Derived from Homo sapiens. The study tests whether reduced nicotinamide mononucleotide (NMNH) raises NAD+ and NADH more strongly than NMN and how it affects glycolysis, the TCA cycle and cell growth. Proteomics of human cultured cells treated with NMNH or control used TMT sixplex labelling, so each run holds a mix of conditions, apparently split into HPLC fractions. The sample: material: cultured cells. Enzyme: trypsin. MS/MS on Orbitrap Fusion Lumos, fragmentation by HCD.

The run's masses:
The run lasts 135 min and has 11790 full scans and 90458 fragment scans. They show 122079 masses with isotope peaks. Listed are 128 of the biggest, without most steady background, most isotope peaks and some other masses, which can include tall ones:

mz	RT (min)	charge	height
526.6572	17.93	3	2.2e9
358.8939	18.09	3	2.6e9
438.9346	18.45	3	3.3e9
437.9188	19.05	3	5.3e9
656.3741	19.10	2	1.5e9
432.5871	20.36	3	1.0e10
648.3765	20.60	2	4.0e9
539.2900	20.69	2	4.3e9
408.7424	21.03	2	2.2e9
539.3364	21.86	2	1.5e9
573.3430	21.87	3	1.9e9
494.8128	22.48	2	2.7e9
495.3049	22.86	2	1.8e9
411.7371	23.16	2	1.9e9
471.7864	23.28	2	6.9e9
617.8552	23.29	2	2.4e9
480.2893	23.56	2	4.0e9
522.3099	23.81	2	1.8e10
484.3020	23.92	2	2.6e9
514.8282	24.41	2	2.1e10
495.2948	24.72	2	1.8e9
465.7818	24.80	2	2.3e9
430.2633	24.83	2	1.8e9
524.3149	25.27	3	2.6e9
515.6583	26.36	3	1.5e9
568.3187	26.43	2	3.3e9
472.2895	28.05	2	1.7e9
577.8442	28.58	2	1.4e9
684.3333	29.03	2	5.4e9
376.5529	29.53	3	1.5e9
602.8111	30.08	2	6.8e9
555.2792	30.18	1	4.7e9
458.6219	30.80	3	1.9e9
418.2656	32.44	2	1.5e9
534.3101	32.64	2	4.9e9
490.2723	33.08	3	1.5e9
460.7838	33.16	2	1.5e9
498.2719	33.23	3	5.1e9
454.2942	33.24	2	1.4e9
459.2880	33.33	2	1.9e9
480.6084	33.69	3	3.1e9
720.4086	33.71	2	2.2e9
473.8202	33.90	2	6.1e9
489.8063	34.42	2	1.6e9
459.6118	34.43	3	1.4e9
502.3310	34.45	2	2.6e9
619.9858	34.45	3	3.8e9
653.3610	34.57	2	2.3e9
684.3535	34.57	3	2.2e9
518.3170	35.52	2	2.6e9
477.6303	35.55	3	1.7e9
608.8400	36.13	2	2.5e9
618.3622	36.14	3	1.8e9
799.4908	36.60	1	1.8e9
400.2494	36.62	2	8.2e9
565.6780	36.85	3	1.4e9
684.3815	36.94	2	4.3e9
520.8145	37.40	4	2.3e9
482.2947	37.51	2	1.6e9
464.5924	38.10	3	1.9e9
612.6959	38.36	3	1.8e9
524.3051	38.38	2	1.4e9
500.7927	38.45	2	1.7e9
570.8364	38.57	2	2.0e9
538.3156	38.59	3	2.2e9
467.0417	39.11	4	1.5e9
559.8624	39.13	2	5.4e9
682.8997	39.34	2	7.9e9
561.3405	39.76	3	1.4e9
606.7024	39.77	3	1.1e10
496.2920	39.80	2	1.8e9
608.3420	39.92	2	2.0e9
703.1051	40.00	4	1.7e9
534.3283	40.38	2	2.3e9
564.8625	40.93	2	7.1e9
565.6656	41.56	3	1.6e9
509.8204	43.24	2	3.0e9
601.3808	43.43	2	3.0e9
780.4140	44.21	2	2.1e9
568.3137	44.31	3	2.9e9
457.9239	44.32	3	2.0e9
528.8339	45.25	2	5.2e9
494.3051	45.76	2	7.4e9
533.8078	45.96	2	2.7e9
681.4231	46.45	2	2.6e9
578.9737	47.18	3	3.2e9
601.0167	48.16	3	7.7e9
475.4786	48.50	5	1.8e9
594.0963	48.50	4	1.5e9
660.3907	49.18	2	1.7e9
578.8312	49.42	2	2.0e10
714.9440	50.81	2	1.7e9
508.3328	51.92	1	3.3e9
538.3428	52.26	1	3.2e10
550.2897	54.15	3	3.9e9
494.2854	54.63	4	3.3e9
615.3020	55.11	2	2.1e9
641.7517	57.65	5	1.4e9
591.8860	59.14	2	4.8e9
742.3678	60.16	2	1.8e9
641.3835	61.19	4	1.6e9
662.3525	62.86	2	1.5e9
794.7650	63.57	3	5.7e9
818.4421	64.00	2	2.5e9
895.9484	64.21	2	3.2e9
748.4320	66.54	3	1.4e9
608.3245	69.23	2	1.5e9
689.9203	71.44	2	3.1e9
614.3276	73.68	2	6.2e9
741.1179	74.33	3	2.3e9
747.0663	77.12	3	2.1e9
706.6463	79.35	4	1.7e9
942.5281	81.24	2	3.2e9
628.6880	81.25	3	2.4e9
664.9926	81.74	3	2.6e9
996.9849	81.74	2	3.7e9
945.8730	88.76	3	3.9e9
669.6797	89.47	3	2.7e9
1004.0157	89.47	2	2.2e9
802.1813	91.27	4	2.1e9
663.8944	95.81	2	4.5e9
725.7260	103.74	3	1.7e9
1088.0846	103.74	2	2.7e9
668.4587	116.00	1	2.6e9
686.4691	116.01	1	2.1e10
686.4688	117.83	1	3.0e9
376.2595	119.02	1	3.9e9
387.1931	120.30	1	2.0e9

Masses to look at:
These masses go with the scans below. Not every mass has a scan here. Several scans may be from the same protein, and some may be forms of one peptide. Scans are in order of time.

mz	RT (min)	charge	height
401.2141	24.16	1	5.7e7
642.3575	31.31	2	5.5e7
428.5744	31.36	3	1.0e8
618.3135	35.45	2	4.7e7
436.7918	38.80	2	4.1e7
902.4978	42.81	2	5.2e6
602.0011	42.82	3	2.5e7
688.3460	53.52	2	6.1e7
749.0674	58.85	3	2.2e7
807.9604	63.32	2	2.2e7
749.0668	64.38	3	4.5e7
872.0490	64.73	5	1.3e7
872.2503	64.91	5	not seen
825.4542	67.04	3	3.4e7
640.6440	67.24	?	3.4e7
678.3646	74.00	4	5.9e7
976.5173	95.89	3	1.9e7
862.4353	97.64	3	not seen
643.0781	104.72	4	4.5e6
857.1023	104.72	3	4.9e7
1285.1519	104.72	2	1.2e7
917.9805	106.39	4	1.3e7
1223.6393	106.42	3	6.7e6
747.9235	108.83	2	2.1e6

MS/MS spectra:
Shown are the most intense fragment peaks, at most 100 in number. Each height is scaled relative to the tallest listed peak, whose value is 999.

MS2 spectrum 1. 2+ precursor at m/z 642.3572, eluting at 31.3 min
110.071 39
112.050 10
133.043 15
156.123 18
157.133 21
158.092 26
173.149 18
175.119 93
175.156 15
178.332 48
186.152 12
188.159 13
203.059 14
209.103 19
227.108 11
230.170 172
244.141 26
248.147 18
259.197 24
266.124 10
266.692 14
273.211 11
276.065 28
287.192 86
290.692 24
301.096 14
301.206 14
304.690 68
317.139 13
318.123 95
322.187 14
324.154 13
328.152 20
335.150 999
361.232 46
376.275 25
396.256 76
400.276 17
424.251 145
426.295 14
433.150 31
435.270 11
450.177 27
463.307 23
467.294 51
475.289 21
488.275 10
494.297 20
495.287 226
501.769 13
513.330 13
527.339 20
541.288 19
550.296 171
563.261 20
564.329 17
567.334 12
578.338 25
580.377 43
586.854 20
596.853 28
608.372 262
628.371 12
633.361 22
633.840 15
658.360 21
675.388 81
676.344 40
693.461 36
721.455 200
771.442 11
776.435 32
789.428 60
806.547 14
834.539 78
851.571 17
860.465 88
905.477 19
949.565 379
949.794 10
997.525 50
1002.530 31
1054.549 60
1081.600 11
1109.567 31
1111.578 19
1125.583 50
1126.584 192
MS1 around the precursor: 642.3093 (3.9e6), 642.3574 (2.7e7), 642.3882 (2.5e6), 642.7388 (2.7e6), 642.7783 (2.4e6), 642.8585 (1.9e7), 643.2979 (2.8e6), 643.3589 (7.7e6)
Annotation: 110.071 is imm(H), 133.043 is imm(C(cam)), 158.092 is y1-NH3, 175.119 is y1, 209.103 is int. HA, 230.170 is cleaved tag, 259.197 is a1, 276.065 is int. DC(+57.02), 287.192 is b1, 304.690 is b4^2+, 317.139 is y2-H2O, 318.123 is y2-NH3, 322.187 is int. HAL, 335.150 is y2, 361.232 is b5^2+, 396.256 is a2, 424.251 is b2, 433.150 is y3-NH3, 435.270 is int. HALL, 450.177 is y3, 467.294 is a3, 475.289 is b7^2+, 495.287 is b3, 563.261 is y4, 580.377 is a4, 608.372 is b4, 633.840 is prec-NH3^2+, 676.344 is y5, 693.461 is a5, 721.455 is b5, 789.428 is y6, 806.547 is a6, 834.539 is b6, 860.465 is y7, 949.565 is b7, 997.525 is y8
Assignment: (+229.16)-GHALLIDC(+57.02)R (0.99)

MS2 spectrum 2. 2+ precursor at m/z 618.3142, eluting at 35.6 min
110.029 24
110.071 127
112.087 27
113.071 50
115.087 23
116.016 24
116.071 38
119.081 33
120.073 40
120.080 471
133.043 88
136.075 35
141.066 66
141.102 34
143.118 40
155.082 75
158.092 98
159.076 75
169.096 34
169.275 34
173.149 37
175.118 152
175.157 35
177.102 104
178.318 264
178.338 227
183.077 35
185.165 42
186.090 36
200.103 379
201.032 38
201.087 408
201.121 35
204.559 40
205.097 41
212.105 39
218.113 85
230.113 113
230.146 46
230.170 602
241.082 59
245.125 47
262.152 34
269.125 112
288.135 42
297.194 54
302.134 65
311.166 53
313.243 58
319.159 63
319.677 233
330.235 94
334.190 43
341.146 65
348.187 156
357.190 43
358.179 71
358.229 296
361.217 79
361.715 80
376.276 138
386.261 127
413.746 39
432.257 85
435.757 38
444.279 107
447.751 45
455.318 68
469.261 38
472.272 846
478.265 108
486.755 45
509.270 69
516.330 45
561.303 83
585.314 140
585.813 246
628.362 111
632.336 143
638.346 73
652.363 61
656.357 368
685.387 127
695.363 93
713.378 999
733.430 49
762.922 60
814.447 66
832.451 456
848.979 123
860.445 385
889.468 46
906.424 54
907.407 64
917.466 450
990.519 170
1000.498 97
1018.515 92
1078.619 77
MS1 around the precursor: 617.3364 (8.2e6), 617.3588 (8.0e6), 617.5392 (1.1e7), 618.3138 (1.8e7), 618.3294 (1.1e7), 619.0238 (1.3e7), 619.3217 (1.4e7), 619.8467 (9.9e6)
Annotation: 120.080 is imm(F), 141.066 is int. GT-H2O, 159.076 is int. GT, 177.102 is int. GF-CO, 200.103 is y2-H2O, 201.087 is y2-NH3, 205.097 is int. GF, 212.105 is int. NP, 218.113 is y2, 230.113 is int. TQ, 230.170 is cleaved tag, 302.134 is y3-NH3, 319.159 is y3, 330.235 is a1, 358.229 is b1, 444.279 is a2, 472.272 is b2, 628.362 is a4, 638.346 is b4-H2O, 656.357 is b4, 685.387 is a5, 695.363 is b5-H2O, 713.378 is b5, 832.451 is a6, 860.445 is b6, 889.468 is a7, 917.466 is b7, 990.519 is a8, 1000.498 is b8-H2O, 1018.515 is b8
Assignment: (+229.16)-QNPSGFGTQA (0.99)

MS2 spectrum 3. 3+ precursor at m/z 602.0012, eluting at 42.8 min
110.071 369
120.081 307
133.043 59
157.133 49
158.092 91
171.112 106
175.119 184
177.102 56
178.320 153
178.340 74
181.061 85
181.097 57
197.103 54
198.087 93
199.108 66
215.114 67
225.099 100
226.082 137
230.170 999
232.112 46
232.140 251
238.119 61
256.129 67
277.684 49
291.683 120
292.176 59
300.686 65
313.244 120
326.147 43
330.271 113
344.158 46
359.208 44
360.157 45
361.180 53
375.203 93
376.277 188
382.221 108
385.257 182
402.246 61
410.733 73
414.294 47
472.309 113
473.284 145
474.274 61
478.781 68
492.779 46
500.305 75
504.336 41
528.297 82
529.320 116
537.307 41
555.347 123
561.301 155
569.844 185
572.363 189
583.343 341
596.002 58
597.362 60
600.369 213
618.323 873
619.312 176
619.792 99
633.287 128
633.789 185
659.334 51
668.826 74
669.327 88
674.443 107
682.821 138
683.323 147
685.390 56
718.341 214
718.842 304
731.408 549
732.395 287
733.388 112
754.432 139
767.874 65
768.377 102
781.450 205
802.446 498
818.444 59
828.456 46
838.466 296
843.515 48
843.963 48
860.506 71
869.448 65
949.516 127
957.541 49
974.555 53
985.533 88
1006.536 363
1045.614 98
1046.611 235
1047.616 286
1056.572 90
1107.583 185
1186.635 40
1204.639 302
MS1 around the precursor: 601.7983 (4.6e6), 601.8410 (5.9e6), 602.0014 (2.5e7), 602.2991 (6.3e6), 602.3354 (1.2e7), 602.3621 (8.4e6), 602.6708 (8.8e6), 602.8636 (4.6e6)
Annotation: 120.081 is imm(F), 158.092 is y1-NH3, 171.112 is int. LG, 175.119 is y1, 181.097 is y3^2+, 199.108 is int. PT, 215.114 is a2, 225.099 is b2-H2O, 226.082 is b2-NH3, 230.170 is cleaved tag, 232.140 is y2, 238.119 is int. PTG-H2O, 256.129 is int. PTG, 291.683 is b3-H2O^2+, 292.176 is b3-NH3^2+, 300.686 is b3^2+, 344.158 is y3-NH3, 361.180 is y3, 472.309 is int. NK(+229.16), 474.274 is y4, 492.779 is b7-H2O^2+, 528.297 is b8-H2O^2+, 537.307 is b8^2+, 561.301 is y5, 583.343 is b3-NH3, 596.002 is prec-H2O^3+, 600.369 is b3, 618.323 is y6, 731.408 is y7, 781.450 is y13^2+, 802.446 is y8, 838.466 is y14^2+, 949.516 is y9, 985.533 is b7-NH3, 1006.536 is y10, 1056.572 is b8-NH3, 1107.583 is y11, 1186.635 is y12-H2O, 1204.639 is y12
Assignment: QNK(+229.16)PTGFALGSIEGR (0.99)

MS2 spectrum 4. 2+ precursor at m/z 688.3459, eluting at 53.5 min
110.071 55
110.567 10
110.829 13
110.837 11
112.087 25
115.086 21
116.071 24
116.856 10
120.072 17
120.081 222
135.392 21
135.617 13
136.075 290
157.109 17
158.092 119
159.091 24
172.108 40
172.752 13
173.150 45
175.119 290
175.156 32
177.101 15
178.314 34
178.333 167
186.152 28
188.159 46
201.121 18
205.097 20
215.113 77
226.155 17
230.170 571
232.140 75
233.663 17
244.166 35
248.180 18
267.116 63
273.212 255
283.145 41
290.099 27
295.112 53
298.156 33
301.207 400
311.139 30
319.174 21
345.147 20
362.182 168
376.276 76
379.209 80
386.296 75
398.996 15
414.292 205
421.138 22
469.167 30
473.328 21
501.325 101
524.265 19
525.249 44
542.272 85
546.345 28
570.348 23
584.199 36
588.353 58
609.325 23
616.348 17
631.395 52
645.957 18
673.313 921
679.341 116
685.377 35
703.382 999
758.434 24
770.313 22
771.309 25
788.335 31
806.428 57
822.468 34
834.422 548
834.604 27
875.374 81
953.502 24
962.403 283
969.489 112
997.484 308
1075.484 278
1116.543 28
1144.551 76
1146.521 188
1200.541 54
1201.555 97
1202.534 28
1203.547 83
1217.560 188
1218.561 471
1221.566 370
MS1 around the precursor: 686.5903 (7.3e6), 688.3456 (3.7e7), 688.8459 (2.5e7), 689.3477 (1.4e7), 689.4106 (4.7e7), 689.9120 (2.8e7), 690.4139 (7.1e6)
Annotation: 112.087 is imm(R-NH3), 120.081 is imm(F), 136.075 is imm(Y), 157.109 is y1-H2O, 158.092 is y1-NH3, 175.119 is y1, 177.101 is int. FG-CO, 205.097 is int. FG, 215.113 is y2-NH3, 230.170 is cleaved tag, 232.140 is y2, 267.116 is int. MY-CO, 273.212 is a1, 283.145 is int. YF-CO, 290.099 is int. SSD, 295.112 is int. MY, 301.207 is b1, 311.139 is int. YF, 362.182 is y3-NH3, 379.209 is y3, 386.296 is a2, 414.292 is b2, 421.138 is int. SSDM, 473.328 is a3, 501.325 is b3, 524.265 is y4-H2O, 525.249 is y4-NH3, 542.272 is y4, 570.348 is b4-H2O, 588.353 is b4, 673.313 is y5, 679.341 is prec-H2O^2+, 685.377 is b5-H2O, 703.382 is b5, 771.309 is y6-NH3, 788.335 is y6, 806.428 is a6, 834.422 is b6, 875.374 is y7, 962.403 is y8, 969.489 is a7, 997.484 is b7, 1075.484 is y9, 1144.551 is b8
Assignment: (+229.16)-AISSDMYFGR (0.99)

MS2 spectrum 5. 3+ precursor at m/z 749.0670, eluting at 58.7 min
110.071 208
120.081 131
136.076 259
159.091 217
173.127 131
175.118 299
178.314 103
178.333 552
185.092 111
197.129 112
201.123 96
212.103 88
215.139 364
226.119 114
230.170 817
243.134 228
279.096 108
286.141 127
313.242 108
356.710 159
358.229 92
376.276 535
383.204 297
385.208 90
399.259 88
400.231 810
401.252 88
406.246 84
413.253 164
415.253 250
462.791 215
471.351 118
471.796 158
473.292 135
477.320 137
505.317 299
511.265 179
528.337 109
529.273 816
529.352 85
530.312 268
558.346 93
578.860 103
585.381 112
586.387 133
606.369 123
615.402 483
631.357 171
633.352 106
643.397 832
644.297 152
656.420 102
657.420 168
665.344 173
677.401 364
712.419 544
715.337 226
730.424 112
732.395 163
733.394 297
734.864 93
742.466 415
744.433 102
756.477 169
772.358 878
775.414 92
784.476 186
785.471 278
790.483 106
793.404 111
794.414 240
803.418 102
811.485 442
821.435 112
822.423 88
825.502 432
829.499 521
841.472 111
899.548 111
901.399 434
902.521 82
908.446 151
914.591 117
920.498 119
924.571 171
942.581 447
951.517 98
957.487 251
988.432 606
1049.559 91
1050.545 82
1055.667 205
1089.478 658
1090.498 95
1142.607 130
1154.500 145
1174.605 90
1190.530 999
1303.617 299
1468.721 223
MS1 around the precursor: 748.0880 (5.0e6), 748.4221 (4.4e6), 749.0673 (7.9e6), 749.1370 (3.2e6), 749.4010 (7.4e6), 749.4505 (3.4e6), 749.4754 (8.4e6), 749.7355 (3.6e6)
Annotation: 173.127 is int. SL-CO, 175.118 is y1, 197.129 is int. LT-H2O, 201.123 is int. SL, 215.139 is int. LT, 226.119 is int. PQ, 230.170 is cleaved tag, 286.141 is int. DGL, 383.204 is y3-NH3, 385.208 is int. DGLV, 400.231 is y3, 406.246 is b6-H2O^2+, 415.253 is b6^2+, 462.791 is b7-H2O^2+, 471.796 is b7^2+, 473.292 is b2, 511.265 is y4-H2O, 528.337 is b8^2+, 529.273 is y4, 530.312 is b3, 578.860 is b9^2+, 615.402 is a4, 643.397 is b4, 644.297 is y5, 715.337 is y6, 742.466 is b5, 772.358 is y7, 811.485 is b6-H2O, 829.499 is b6, 901.399 is y8, 914.591 is a7, 924.571 is b7-H2O, 942.581 is b7, 988.432 is y9, 1055.667 is b8, 1089.478 is y10, 1190.530 is y11, 1303.617 is y12
Assignment: K(+229.16)DGLVSLLTTSEGADEPQR (0.99)

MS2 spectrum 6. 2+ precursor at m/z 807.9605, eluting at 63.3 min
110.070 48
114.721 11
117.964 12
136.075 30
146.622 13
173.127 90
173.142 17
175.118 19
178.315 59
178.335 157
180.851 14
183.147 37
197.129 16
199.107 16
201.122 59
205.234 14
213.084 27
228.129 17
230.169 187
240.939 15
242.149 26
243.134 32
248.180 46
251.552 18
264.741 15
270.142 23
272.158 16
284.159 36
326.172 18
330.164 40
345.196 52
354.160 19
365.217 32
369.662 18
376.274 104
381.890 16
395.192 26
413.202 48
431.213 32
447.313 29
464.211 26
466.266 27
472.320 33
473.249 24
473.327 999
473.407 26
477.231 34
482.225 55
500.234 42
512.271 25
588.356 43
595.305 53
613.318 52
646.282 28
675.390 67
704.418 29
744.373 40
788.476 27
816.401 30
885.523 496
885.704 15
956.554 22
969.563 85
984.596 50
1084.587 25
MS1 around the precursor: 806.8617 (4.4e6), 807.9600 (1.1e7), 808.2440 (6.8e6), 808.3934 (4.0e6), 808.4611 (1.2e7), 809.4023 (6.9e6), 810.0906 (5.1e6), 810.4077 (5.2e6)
Annotation: 173.127 is a2, 197.129 is int. VP, 201.122 is b2, 213.084 is int. DP, 230.169 is cleaved tag, 243.134 is int. LE, 330.164 is b3, 376.274 is y1, 413.202 is b4-H2O, 431.213 is b4, 473.327 is y2, 500.234 is b5-H2O, 588.356 is y3, 613.318 is b6-H2O, 675.390 is y4, 788.476 is y5, 885.523 is y6, 984.596 is y7
Assignment: SLETSLVPLSDPK(+229.16) (0.99)

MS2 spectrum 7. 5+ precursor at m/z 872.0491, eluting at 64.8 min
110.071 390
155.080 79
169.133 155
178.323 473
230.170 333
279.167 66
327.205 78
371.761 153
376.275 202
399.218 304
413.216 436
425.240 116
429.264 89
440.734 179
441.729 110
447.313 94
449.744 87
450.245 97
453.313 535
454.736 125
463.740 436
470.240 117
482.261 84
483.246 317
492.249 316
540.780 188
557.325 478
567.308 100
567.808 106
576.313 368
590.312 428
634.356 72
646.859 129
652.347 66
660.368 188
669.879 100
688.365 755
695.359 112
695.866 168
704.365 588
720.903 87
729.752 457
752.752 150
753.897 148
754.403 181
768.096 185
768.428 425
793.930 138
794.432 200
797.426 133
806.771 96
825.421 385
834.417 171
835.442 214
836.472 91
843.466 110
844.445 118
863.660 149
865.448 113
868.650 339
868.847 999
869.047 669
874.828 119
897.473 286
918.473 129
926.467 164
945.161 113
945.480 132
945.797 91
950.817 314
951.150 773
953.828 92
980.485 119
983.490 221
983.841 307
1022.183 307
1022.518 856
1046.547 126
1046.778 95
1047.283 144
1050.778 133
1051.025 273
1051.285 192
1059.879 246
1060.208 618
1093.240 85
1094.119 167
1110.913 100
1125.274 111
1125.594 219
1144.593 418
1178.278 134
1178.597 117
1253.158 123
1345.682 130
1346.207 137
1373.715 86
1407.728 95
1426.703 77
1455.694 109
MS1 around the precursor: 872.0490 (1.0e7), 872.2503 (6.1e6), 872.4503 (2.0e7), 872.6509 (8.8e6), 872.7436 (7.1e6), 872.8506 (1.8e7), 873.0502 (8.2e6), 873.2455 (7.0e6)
Annotation: 110.071 is imm(H), 155.080 is int. GP, 230.170 is cleaved tag, 376.275 is y1, 413.216 is b5^2+, 425.240 is int. PVLD, 429.264 is b2, 447.313 is y2, 453.313 is y4^2+, 454.736 is b6-H2O^2+, 463.740 is b6^2+, 483.246 is b7-H2O^2+, 492.249 is b7^2+, 540.780 is b8^2+, 557.325 is b3, 590.312 is b9^2+, 634.356 is y7^2+, 646.859 is b10^2+, 660.368 is a4, 669.879 is y8^2+, 688.365 is b4, 695.359 is b11-H2O^2+, 695.866 is b11-H2O^2+ isotope, 704.365 is b11^2+, 729.752 is y14^3+, 753.897 is b12^2+, 754.403 is b12^2+ isotope, 768.096 is y15^3+, 768.428 is y15^3+ isotope, 793.930 is y10^2+, 794.432 is y10^2+ isotope, 797.426 is a5, 825.421 is b5, 835.442 is y17^3+, 843.466 is y11^2+, 868.650 is prec-NH3^5+, 868.847 is prec-NH3^5+ isotope, 869.047 is prec-NH3^5+ 2nd isotope, 897.473 is y18^3+, 926.467 is b6, 950.817 is y19^3+, 951.150 is y19^3+ isotope, 983.490 is b7, 983.841 is y20^3+, 1022.183 is y21^3+, 1022.518 is y21^3+ isotope, 1059.879 is y22^3+, 1060.208 is y22^3+ isotope, 1094.119 is y14^2+, 1407.728 is b11
Assignment: (+229.16)-AQQMHTGPVLDVC(+57.02)WSDDGSK(+229.16)VFTASC(+57.02)DK(+229.16)TAK(+229.16) (0.99)

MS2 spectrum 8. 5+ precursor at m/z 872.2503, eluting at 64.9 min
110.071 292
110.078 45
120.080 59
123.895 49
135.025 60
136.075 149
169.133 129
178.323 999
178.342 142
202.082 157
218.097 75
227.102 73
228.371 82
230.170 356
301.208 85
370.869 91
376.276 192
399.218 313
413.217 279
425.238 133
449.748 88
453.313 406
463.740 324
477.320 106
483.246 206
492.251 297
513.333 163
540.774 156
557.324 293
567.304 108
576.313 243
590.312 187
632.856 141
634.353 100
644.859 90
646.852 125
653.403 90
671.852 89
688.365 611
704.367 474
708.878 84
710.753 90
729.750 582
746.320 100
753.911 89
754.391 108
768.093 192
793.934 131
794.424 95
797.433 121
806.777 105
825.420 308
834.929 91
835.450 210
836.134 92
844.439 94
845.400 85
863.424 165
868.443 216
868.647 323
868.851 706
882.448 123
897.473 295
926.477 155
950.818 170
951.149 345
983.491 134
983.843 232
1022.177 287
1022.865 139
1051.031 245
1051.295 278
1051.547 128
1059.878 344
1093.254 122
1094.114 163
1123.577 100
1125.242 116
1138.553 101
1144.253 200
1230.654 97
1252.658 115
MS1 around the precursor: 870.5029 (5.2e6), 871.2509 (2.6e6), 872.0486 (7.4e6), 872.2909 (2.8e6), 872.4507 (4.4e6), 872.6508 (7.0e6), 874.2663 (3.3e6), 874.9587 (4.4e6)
Annotation: 110.071 is imm(H), 120.080 is imm(F), 230.170 is cleaved tag, 301.208 is b1, 376.276 is y1, 413.217 is b5^2+, 425.238 is int. PVLD, 453.313 is y4^2+, 463.740 is b6^2+, 483.246 is b7-H2O^2+, 492.251 is b7^2+, 540.774 is b8^2+, 557.324 is b3, 590.312 is b9^2+, 634.353 is y7^2+, 646.852 is b10^2+, 688.365 is b4, 704.367 is b11^2+, 710.753 is y13^3+, 729.750 is y14^3+, 753.911 is b12^2+, 768.093 is y15^3+, 793.934 is y10^2+, 797.433 is a5, 825.420 is b5, 835.450 is y17^3+, 868.443 is prec-H2O^5+, 868.647 is prec-NH3^5+, 868.851 is prec-NH3^5+ isotope, 897.473 is y18^3+, 926.477 is b6, 950.818 is y19^3+, 951.149 is y19^3+ isotope, 983.491 is b7, 983.843 is y20^3+, 1022.177 is y21^3+, 1059.878 is y22^3+, 1094.114 is y14^2+, 1125.242 is y24^3+, 1144.253 is y25^3+, 1252.658 is y17^2+
Assignment: (+229.16)-AQQMHTGPVLDVC(+57.02)WSDDGSK(+229.16)VFTASC(+57.02)DK(+229.16)TAK(+229.16) as its M+1 isotope (0.99)

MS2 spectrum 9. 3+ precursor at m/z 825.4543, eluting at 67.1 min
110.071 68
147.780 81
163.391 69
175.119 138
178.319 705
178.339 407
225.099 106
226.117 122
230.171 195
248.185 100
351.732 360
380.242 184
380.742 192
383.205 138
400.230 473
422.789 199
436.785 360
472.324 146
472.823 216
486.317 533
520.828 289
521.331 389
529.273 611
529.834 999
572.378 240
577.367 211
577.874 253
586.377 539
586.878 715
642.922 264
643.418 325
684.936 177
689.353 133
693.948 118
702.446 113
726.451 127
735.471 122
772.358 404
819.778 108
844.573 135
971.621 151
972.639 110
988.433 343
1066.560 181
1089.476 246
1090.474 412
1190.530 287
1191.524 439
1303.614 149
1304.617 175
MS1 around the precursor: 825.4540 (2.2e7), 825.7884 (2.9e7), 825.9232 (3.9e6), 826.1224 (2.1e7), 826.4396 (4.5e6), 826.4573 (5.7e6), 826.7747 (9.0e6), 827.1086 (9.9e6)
Against scan 5, the neutral mass is about 229.16 Da heavier. Recurring here: that scan's y1, y3, y4, y7, y9, y10, y11 and y12. Shifted by that mass, divided by the ion's charge: scan 5's b5 to 971.621, b6^2+ to 529.834, b7^2+ to 586.377, b8^2+ to 642.922.
Annotation: 175.119 is y1, 226.117 is int. PQ, 230.171 is cleaved tag, 351.732 is b2^2+, 380.242 is b3^2+, 383.205 is y3-NH3, 400.230 is y3, 436.785 is b4^2+, 486.317 is b5^2+, 520.828 is b6-H2O^2+, 529.273 is y4, 529.834 is b6^2+, 577.367 is b7-H2O^2+, 586.377 is b7^2+, 586.878 is b7^2+ isotope, 642.922 is b8^2+, 643.418 is b8^2+ isotope, 772.358 is y7, 819.778 is prec-NH3^3+, 971.621 is b5, 988.433 is y9, 1089.476 is y10, 1190.530 is y11, 1303.614 is y12, 1304.617 is y12 isotope
Assignment: (+229.16)-K(+229.16)DGLVSLLTTSEGADEPQR (0.99)

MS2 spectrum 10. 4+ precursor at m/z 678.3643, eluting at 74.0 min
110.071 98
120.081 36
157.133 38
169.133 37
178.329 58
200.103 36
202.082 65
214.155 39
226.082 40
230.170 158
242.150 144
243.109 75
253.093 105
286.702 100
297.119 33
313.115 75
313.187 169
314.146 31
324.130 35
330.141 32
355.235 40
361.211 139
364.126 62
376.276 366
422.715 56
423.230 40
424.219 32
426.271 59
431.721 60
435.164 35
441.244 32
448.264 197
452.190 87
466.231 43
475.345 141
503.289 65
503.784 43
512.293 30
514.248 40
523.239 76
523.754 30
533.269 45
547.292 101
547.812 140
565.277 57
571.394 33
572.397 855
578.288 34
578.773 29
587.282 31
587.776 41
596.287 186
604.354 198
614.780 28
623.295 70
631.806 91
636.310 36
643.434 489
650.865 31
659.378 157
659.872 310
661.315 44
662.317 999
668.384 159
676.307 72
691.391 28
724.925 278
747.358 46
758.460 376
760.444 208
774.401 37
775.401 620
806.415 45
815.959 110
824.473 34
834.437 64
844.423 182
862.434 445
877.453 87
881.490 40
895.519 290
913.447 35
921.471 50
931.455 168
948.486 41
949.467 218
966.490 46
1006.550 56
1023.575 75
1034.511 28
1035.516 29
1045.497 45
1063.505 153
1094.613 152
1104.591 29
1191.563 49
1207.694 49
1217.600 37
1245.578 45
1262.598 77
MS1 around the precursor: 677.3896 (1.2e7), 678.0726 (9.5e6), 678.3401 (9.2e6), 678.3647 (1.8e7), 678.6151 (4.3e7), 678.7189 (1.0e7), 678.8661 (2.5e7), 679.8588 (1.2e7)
Annotation: 110.071 is imm(H), 200.103 is int. QA, 202.082 is int. SN, 214.155 is int. IQ-CO, 230.170 is cleaved tag, 242.150 is int. IQ, 243.109 is int. NQ, 253.093 is int. HD, 286.702 is y3^2+, 313.187 is int. QAI, 314.146 is int. NQA, 324.130 is int. HDA, 330.141 is int. SNQ, 355.235 is int. IQI, 361.211 is b1, 376.276 is y1, 426.271 is int. AIQI, 441.244 is int. QAIQ, 448.264 is y6^2+, 452.190 is int. AQHD, 475.345 is y2, 503.289 is y7-H2O^2+, 503.784 is y7-NH3^2+, 512.293 is y7^2+, 547.292 is b2, 547.812 is y8^2+, 572.397 is y3, 604.354 is y9^2+, 643.434 is y4, 659.378 is y10-H2O^2+, 659.872 is y10-NH3^2+, 662.317 is b3, 668.384 is y10^2+, 724.925 is y11^2+, 758.460 is y5, 760.444 is y12^2+, 775.401 is b4, 815.959 is y13-NH3^2+, 824.473 is y13^2+, 834.437 is a5, 844.423 is b5-H2O, 862.434 is b5, 881.490 is y14^2+, 895.519 is y6, 921.471 is a6, 931.455 is b6-H2O, 949.467 is b6, 1006.550 is y7-NH3, 1023.575 is y7, 1034.511 is b16^2+, 1035.516 is a7, 1045.497 is b7-H2O, 1063.505 is b7, 1094.613 is y8, 1191.563 is b8, 1207.694 is y9, 1245.578 is b9-NH3, 1262.598 is b9
Assignment: (+229.16)-MWDLSSNQAIQIAQHDAPVK(+229.16) (0.99)

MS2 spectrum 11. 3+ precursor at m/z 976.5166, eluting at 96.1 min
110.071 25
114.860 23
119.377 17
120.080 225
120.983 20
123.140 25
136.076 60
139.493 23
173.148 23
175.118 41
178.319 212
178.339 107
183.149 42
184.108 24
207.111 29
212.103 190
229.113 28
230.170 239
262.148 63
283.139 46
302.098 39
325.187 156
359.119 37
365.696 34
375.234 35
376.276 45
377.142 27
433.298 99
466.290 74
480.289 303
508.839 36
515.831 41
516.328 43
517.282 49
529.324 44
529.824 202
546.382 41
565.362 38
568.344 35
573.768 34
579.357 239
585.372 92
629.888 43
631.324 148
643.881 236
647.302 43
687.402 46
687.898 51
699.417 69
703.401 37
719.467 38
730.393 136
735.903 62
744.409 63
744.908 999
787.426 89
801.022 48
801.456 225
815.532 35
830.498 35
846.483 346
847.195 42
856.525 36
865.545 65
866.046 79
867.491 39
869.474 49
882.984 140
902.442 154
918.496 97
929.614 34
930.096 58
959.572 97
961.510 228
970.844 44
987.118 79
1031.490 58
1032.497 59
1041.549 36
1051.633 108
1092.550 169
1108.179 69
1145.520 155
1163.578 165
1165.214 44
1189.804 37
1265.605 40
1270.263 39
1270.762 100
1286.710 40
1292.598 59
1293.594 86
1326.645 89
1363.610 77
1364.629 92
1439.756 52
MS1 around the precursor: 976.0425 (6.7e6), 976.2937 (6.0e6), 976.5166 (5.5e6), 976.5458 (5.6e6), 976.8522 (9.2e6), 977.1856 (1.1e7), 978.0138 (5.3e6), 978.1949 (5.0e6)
Annotation: 120.080 is imm(F), 136.076 is imm(Y), 175.118 is y1, 184.108 is int. NP-CO, 212.103 is int. NP, 230.170 is cleaved tag, 262.148 is y2, 325.187 is int. NPI, 375.234 is y3, 377.142 is int. N(+0.98)FN, 480.289 is b4^2+, 529.824 is b5^2+, 568.344 is y5-NH3, 579.357 is b6^2+, 585.372 is y5, 643.881 is b7^2+, 687.402 is b8^2+, 687.898 is b8^2+ isotope, 699.417 is y6, 735.903 is b9-H2O^2+, 744.908 is b9^2+, 801.456 is b10^2+, 846.483 is y7, 882.984 is b11^2+, 918.496 is b12^2+, 959.572 is b4, 961.510 is y8, 970.844 is prec-NH3^3+, 1041.549 is b14^2+, 1092.550 is y9, 1163.578 is y10, 1326.645 is y11, 1439.756 is y12
Assignment: (+229.16)-K(+229.16)GWEVVESDLYAMN(+0.98)FNPIISR (0.99)

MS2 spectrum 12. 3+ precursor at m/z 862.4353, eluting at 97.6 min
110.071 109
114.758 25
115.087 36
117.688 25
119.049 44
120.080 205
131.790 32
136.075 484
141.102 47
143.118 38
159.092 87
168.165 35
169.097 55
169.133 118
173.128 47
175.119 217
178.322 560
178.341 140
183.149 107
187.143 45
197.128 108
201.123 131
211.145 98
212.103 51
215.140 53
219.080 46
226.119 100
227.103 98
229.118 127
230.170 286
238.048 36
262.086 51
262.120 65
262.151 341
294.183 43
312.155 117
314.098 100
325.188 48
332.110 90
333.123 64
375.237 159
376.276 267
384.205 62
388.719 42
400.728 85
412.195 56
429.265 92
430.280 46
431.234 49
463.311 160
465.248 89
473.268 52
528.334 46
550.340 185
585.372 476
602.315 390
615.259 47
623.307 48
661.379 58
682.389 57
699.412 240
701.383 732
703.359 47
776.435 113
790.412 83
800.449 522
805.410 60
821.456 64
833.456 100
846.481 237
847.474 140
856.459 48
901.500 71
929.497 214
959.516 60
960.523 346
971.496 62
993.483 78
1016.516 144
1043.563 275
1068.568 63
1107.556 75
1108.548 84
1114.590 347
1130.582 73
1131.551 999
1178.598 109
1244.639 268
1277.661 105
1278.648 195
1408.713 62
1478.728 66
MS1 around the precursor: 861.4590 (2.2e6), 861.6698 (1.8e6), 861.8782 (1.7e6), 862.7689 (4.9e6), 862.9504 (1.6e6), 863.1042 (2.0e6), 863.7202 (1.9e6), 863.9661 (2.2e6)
Relative to scan 11, the neutral mass is about 342.24 Da lighter. Shared peaks include that scan's y1, y2, y3, y5, y6 and y7.
Annotation: 120.080 is imm(F), 136.075 is imm(Y), 159.092 is imm(W), 173.128 is int. IS-CO, 175.119 is y1, 183.149 is int. PI-CO, 201.123 is int. IS, 211.145 is int. PI, 212.103 is int. NP, 219.080 is int. AM(+15.99), 229.118 is int. EV, 230.170 is cleaved tag, 262.086 is int. M(+15.99)N, 262.120 is int. NF, 262.151 is y2, 314.098 is int. ESD-H2O, 325.188 is int. NPI, 332.110 is int. ESD, 333.123 is int. AM(+15.99)N, 375.237 is y3, 473.268 is b2, 585.372 is y5, 602.315 is b3, 682.389 is y6-NH3, 699.412 is y6, 701.383 is b4, 800.449 is b5, 846.481 is y7, 901.500 is a6, 929.497 is b6, 960.523 is y8, 1016.516 is b7, 1043.563 is y9-CH4SO, 1107.556 is y9, 1131.551 is b8, 1178.598 is y10, 1244.639 is b9, 1277.661 is y11-CH4SO, 1478.728 is b11
Assignment: (+229.16)-GWEVVESDLYAM(+15.99)NFNPIISR (0.99)

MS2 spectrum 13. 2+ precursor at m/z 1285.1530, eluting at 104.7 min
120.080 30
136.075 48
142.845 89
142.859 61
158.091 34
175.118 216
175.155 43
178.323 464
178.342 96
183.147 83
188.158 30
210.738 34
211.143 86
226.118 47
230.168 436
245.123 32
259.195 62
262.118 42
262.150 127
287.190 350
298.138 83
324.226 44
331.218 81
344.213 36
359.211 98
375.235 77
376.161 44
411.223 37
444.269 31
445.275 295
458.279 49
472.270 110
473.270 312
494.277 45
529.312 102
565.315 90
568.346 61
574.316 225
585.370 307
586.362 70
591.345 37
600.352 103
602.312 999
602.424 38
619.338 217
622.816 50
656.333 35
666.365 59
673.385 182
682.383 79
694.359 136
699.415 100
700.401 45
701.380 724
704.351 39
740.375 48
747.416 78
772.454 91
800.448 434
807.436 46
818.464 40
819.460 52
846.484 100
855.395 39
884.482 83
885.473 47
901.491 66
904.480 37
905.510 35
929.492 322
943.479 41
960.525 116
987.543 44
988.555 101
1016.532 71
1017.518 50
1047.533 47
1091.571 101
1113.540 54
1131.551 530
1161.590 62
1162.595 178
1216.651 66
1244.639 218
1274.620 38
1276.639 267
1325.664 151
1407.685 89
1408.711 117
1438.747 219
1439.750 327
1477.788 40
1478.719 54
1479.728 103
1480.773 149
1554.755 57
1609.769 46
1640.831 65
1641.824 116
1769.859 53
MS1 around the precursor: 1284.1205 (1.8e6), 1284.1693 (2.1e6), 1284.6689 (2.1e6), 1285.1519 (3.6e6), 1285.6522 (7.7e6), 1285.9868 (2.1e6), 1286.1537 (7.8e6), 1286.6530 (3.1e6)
Compared with scan 12, this peptide measures about 15.99 Da lighter. The peaks in common include that scan's b11, y1, y2, y3, y5, y6, y7 and y8. Shifted by that mass: that scan's y9 to 1091.571, y10 to 1162.595.
Annotation: 120.080 is imm(F), 136.075 is imm(Y), 158.091 is y1-NH3, 175.118 is y1, 183.147 is int. PI-CO, 211.143 is int. PI, 230.168 is cleaved tag, 245.123 is y2-NH3, 259.195 is a1, 262.118 is int. NF, 262.150 is y2, 287.190 is b1, 324.226 is int. PII, 375.235 is y3, 376.161 is int. NFN, 445.275 is a2, 473.270 is b2, 568.346 is y5-NH3, 574.316 is a3, 585.370 is y5, 602.312 is b3, 673.385 is a4, 682.383 is y6-NH3, 699.415 is y6, 701.380 is b4, 772.454 is a5, 800.448 is b5, 846.484 is y7, 901.491 is a6, 929.492 is b6, 960.525 is y8, 1016.532 is b7, 1091.571 is y9, 1113.540 is b8-H2O, 1131.551 is b8, 1162.595 is y10, 1244.639 is b9, 1276.639 is prec-NH3^2+, 1325.664 is y11, 1407.685 is b10, 1438.747 is y12, 1439.750 is y12 isotope, 1478.719 is b11, 1609.769 is b12, 1640.831 is y14, 1641.824 is y14 isotope, 1769.859 is y15
Assignment: (+229.16)-GWEVVESDLYAMNFNPIISR (0.99)

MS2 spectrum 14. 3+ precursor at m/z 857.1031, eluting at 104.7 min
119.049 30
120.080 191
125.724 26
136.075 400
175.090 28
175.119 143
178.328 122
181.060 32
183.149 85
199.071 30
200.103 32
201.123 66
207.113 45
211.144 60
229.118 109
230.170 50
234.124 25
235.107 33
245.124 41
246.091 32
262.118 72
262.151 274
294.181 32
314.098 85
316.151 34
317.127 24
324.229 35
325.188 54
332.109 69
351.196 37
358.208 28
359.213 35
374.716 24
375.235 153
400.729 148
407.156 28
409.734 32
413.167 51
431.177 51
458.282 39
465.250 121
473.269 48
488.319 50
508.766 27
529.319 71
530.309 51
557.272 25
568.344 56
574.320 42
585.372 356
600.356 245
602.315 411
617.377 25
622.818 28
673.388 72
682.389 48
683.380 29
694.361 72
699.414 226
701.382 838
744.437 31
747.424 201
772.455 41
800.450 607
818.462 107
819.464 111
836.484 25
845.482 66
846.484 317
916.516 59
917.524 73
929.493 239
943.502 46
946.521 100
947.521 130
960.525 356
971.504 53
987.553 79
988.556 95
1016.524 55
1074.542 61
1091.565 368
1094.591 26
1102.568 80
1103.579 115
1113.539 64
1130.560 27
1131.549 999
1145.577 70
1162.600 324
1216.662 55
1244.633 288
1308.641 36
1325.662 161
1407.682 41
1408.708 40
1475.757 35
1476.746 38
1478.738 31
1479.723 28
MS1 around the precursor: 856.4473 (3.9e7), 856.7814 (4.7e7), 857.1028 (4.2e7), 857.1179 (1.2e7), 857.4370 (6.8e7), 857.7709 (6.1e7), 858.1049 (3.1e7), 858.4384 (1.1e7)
Same neutral mass as scan 13, in a different charge state and at about the same time. Shared peaks include scan 13's y3, y5, y6, y7, y8, y9, y10 and y11.
Annotation: 120.080 is imm(F), 136.075 is imm(Y), 175.119 is y1, 183.149 is int. PI-CO, 201.123 is int. IS, 207.113 is int. YA-CO, 211.144 is int. PI, 229.118 is int. EV, 230.170 is cleaved tag, 234.124 is int. NF-CO, 235.107 is int. YA, 245.124 is y2-NH3, 246.091 is int. MN, 262.118 is int. NF, 262.151 is y2, 314.098 is int. ESD-H2O, 316.151 is int. VES, 317.127 is int. AMN, 324.229 is int. PII, 325.188 is int. NPI, 332.109 is int. ESD, 358.208 is y3-NH3, 375.235 is y3, 431.177 is int. VESD, 473.269 is b2, 488.319 is y4, 568.344 is y5-NH3, 574.320 is a3, 585.372 is y5, 602.315 is b3, 673.388 is a4, 682.389 is y6-NH3, 699.414 is y6, 701.382 is b4, 772.455 is a5, 800.450 is b5, 846.484 is y7, 929.493 is b6, 943.502 is y8-NH3, 960.525 is y8, 1016.524 is b7, 1074.542 is y9-NH3, 1091.565 is y9, 1113.539 is b8-H2O, 1131.549 is b8, 1145.577 is y10-NH3, 1162.600 is y10, 1244.633 is b9, 1308.641 is y11-NH3, 1325.662 is y11, 1478.738 is b11
Assignment: (+229.16)-GWEVVESDLYAMNFNPIISR (0.99)

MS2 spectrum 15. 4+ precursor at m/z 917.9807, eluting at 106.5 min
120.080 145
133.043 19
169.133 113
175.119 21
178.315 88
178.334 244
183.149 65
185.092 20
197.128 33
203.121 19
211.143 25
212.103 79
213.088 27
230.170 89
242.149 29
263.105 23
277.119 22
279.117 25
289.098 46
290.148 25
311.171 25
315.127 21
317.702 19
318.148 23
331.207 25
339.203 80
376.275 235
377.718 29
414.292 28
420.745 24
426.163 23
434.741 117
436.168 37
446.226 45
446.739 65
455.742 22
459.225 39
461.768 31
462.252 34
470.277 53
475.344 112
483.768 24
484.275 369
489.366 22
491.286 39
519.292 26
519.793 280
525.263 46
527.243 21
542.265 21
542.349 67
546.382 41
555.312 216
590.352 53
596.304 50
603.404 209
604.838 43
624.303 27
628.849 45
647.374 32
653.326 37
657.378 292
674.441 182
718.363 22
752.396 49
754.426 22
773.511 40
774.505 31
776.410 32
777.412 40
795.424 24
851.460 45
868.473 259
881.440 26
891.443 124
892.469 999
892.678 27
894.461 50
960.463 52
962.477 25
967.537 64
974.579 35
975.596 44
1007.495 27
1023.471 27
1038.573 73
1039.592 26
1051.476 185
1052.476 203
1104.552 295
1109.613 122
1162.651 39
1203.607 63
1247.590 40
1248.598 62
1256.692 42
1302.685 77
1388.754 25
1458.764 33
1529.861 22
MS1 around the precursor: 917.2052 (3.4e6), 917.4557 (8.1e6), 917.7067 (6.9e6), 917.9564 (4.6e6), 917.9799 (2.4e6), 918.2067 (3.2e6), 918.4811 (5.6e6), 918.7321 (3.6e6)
Annotation: 120.080 is imm(F), 175.119 is y1, 230.170 is cleaved tag, 242.149 is int. VAA, 290.148 is int. AAF, 311.171 is int. PNV, 315.127 is int. QGE, 331.207 is y3, 339.203 is int. PIQ, 414.292 is b2, 446.739 is y8^2+, 462.252 is y4, 525.263 is int. PIQGE, 542.349 is b3, 596.304 is int. PIQGEA, 657.378 is b4, 754.426 is b5, 795.424 is y7, 851.460 is b6-NH3, 868.473 is b6, 892.469 is y8, 967.537 is b7, 1007.495 is y9, 1038.573 is b8, 1104.552 is y10, 1109.613 is b9, 1203.607 is y11, 1256.692 is b10, 1302.685 is y12, 1458.764 is y14
Assignment: (+229.16)-ALQDPNVAAFMVEPIQGEAGVVVPDPGYLMGVR (0.99)
Looks chimeric with: (+229.16)-FNVGEDC(+57.02)PVFDGLFEFC(+57.02)QLSTGGSVAGAVK(+229.16) (4+), giving 376.275 is y1, 475.344 is y2, 546.382 is y3, 590.352 is b3, 603.404 is y4, 647.374 is b4, 674.441 is y5, 773.511 is y6, 776.410 is b5, 891.443 is b6, 974.579 is y9, 1051.476 is b7, 1247.590 is b9

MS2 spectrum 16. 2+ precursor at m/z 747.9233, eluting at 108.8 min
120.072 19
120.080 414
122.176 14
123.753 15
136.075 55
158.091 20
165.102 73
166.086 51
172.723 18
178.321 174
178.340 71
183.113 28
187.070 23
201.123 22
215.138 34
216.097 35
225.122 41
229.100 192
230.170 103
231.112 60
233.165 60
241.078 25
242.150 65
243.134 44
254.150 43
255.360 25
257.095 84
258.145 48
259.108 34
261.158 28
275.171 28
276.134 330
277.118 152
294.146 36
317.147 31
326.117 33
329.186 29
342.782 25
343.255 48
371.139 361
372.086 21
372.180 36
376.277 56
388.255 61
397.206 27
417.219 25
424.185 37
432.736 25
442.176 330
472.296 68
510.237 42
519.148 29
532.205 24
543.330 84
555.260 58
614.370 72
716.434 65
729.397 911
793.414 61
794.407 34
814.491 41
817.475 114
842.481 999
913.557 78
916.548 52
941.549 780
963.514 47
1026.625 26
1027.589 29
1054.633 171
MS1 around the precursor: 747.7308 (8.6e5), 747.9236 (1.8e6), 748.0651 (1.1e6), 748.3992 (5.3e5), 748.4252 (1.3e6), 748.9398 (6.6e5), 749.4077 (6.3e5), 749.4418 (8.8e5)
Annotation: 120.080 is imm(F), 166.086 is y1, 187.070 is int. AD, 230.170 is cleaved tag, 233.165 is int. IF-CO, 261.158 is int. IF, 276.134 is y2-H2O, 277.118 is y2-NH3, 294.146 is y2, 343.255 is b1, 424.185 is y3-NH3, 472.296 is b2, 543.330 is b3, 614.370 is b4, 729.397 is b5, 814.491 is a6, 842.481 is b6, 913.557 is a7, 941.549 is b7, 1054.633 is b8
Assignment: (+229.16)-LEAADLVIFQF (0.99)

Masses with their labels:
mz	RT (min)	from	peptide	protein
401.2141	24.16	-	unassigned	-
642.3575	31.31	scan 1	(+229.16)-GHALLIDC(+57.02)R	GALK1
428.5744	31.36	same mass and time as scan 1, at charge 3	(+229.16)-GHALLIDC(+57.02)R	GALK1
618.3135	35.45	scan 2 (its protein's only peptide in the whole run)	(+229.16)-QNPSGFGTQA	GALE (rests on one peptide)
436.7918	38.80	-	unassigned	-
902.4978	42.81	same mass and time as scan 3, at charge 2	QNK(+229.16)PTGFALGSIEGR	RAE1
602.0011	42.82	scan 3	QNK(+229.16)PTGFALGSIEGR	RAE1
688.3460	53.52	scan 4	(+229.16)-AISSDMYFGR	ARFGAP3
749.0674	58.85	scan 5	K(+229.16)DGLVSLLTTSEGADEPQR	GALK1
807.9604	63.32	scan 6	SLETSLVPLSDPK(+229.16)	GALK1
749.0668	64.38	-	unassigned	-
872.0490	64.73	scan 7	(+229.16)-AQQMHTGPVLDVC(+57.02)WSDDGSK(+229.16)VFTASC(+57.02)DK(+229.16)TAK(+229.16)	RAE1
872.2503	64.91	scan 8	(+229.16)-AQQMHTGPVLDVC(+57.02)WSDDGSK(+229.16)VFTASC(+57.02)DK(+229.16)TAK(+229.16) as its M+1 isotope	RAE1
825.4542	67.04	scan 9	(+229.16)-K(+229.16)DGLVSLLTTSEGADEPQR	GALK1
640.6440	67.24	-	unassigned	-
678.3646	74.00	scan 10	(+229.16)-MWDLSSNQAIQIAQHDAPVK(+229.16)	RAE1
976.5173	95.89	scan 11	(+229.16)-K(+229.16)GWEVVESDLYAMN(+0.98)FNPIISR	NQO1
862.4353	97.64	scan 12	(+229.16)-GWEVVESDLYAM(+15.99)NFNPIISR	NQO1
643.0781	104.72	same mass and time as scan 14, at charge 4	(+229.16)-GWEVVESDLYAMNFNPIISR	NQO1
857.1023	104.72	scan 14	(+229.16)-GWEVVESDLYAMNFNPIISR	NQO1
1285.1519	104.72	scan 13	(+229.16)-GWEVVESDLYAMNFNPIISR	NQO1
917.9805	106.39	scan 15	(+229.16)-ALQDPNVAAFMVEPIQGEAGVVVPDPGYLMGVR	OAT
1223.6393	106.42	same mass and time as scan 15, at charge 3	(+229.16)-ALQDPNVAAFMVEPIQGEAGVVVPDPGYLMGVR	OAT
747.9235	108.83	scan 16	(+229.16)-LEAADLVIFQF	NQO1

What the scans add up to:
- Scans 1, 5, 6 and 9: 3 peptides of Galactokinase (GALK1, P51570). These scans cover residues 69-87 and 196-217 of its 392 residues.
- Scans 3, 7, 8 and 10: 3 peptides of mRNA export factor RAE1 (RAE1, P78406). These scans cover residues 81-131 and 225-239 of its 368 residues.
- Scans 11, 12, 13, 14 and 16: 3 peptides of NAD(P)H dehydrogenase [quinone] 1 (NQO1, P15559). These scans cover residues 33-53 and 92-102 of its 274 residues.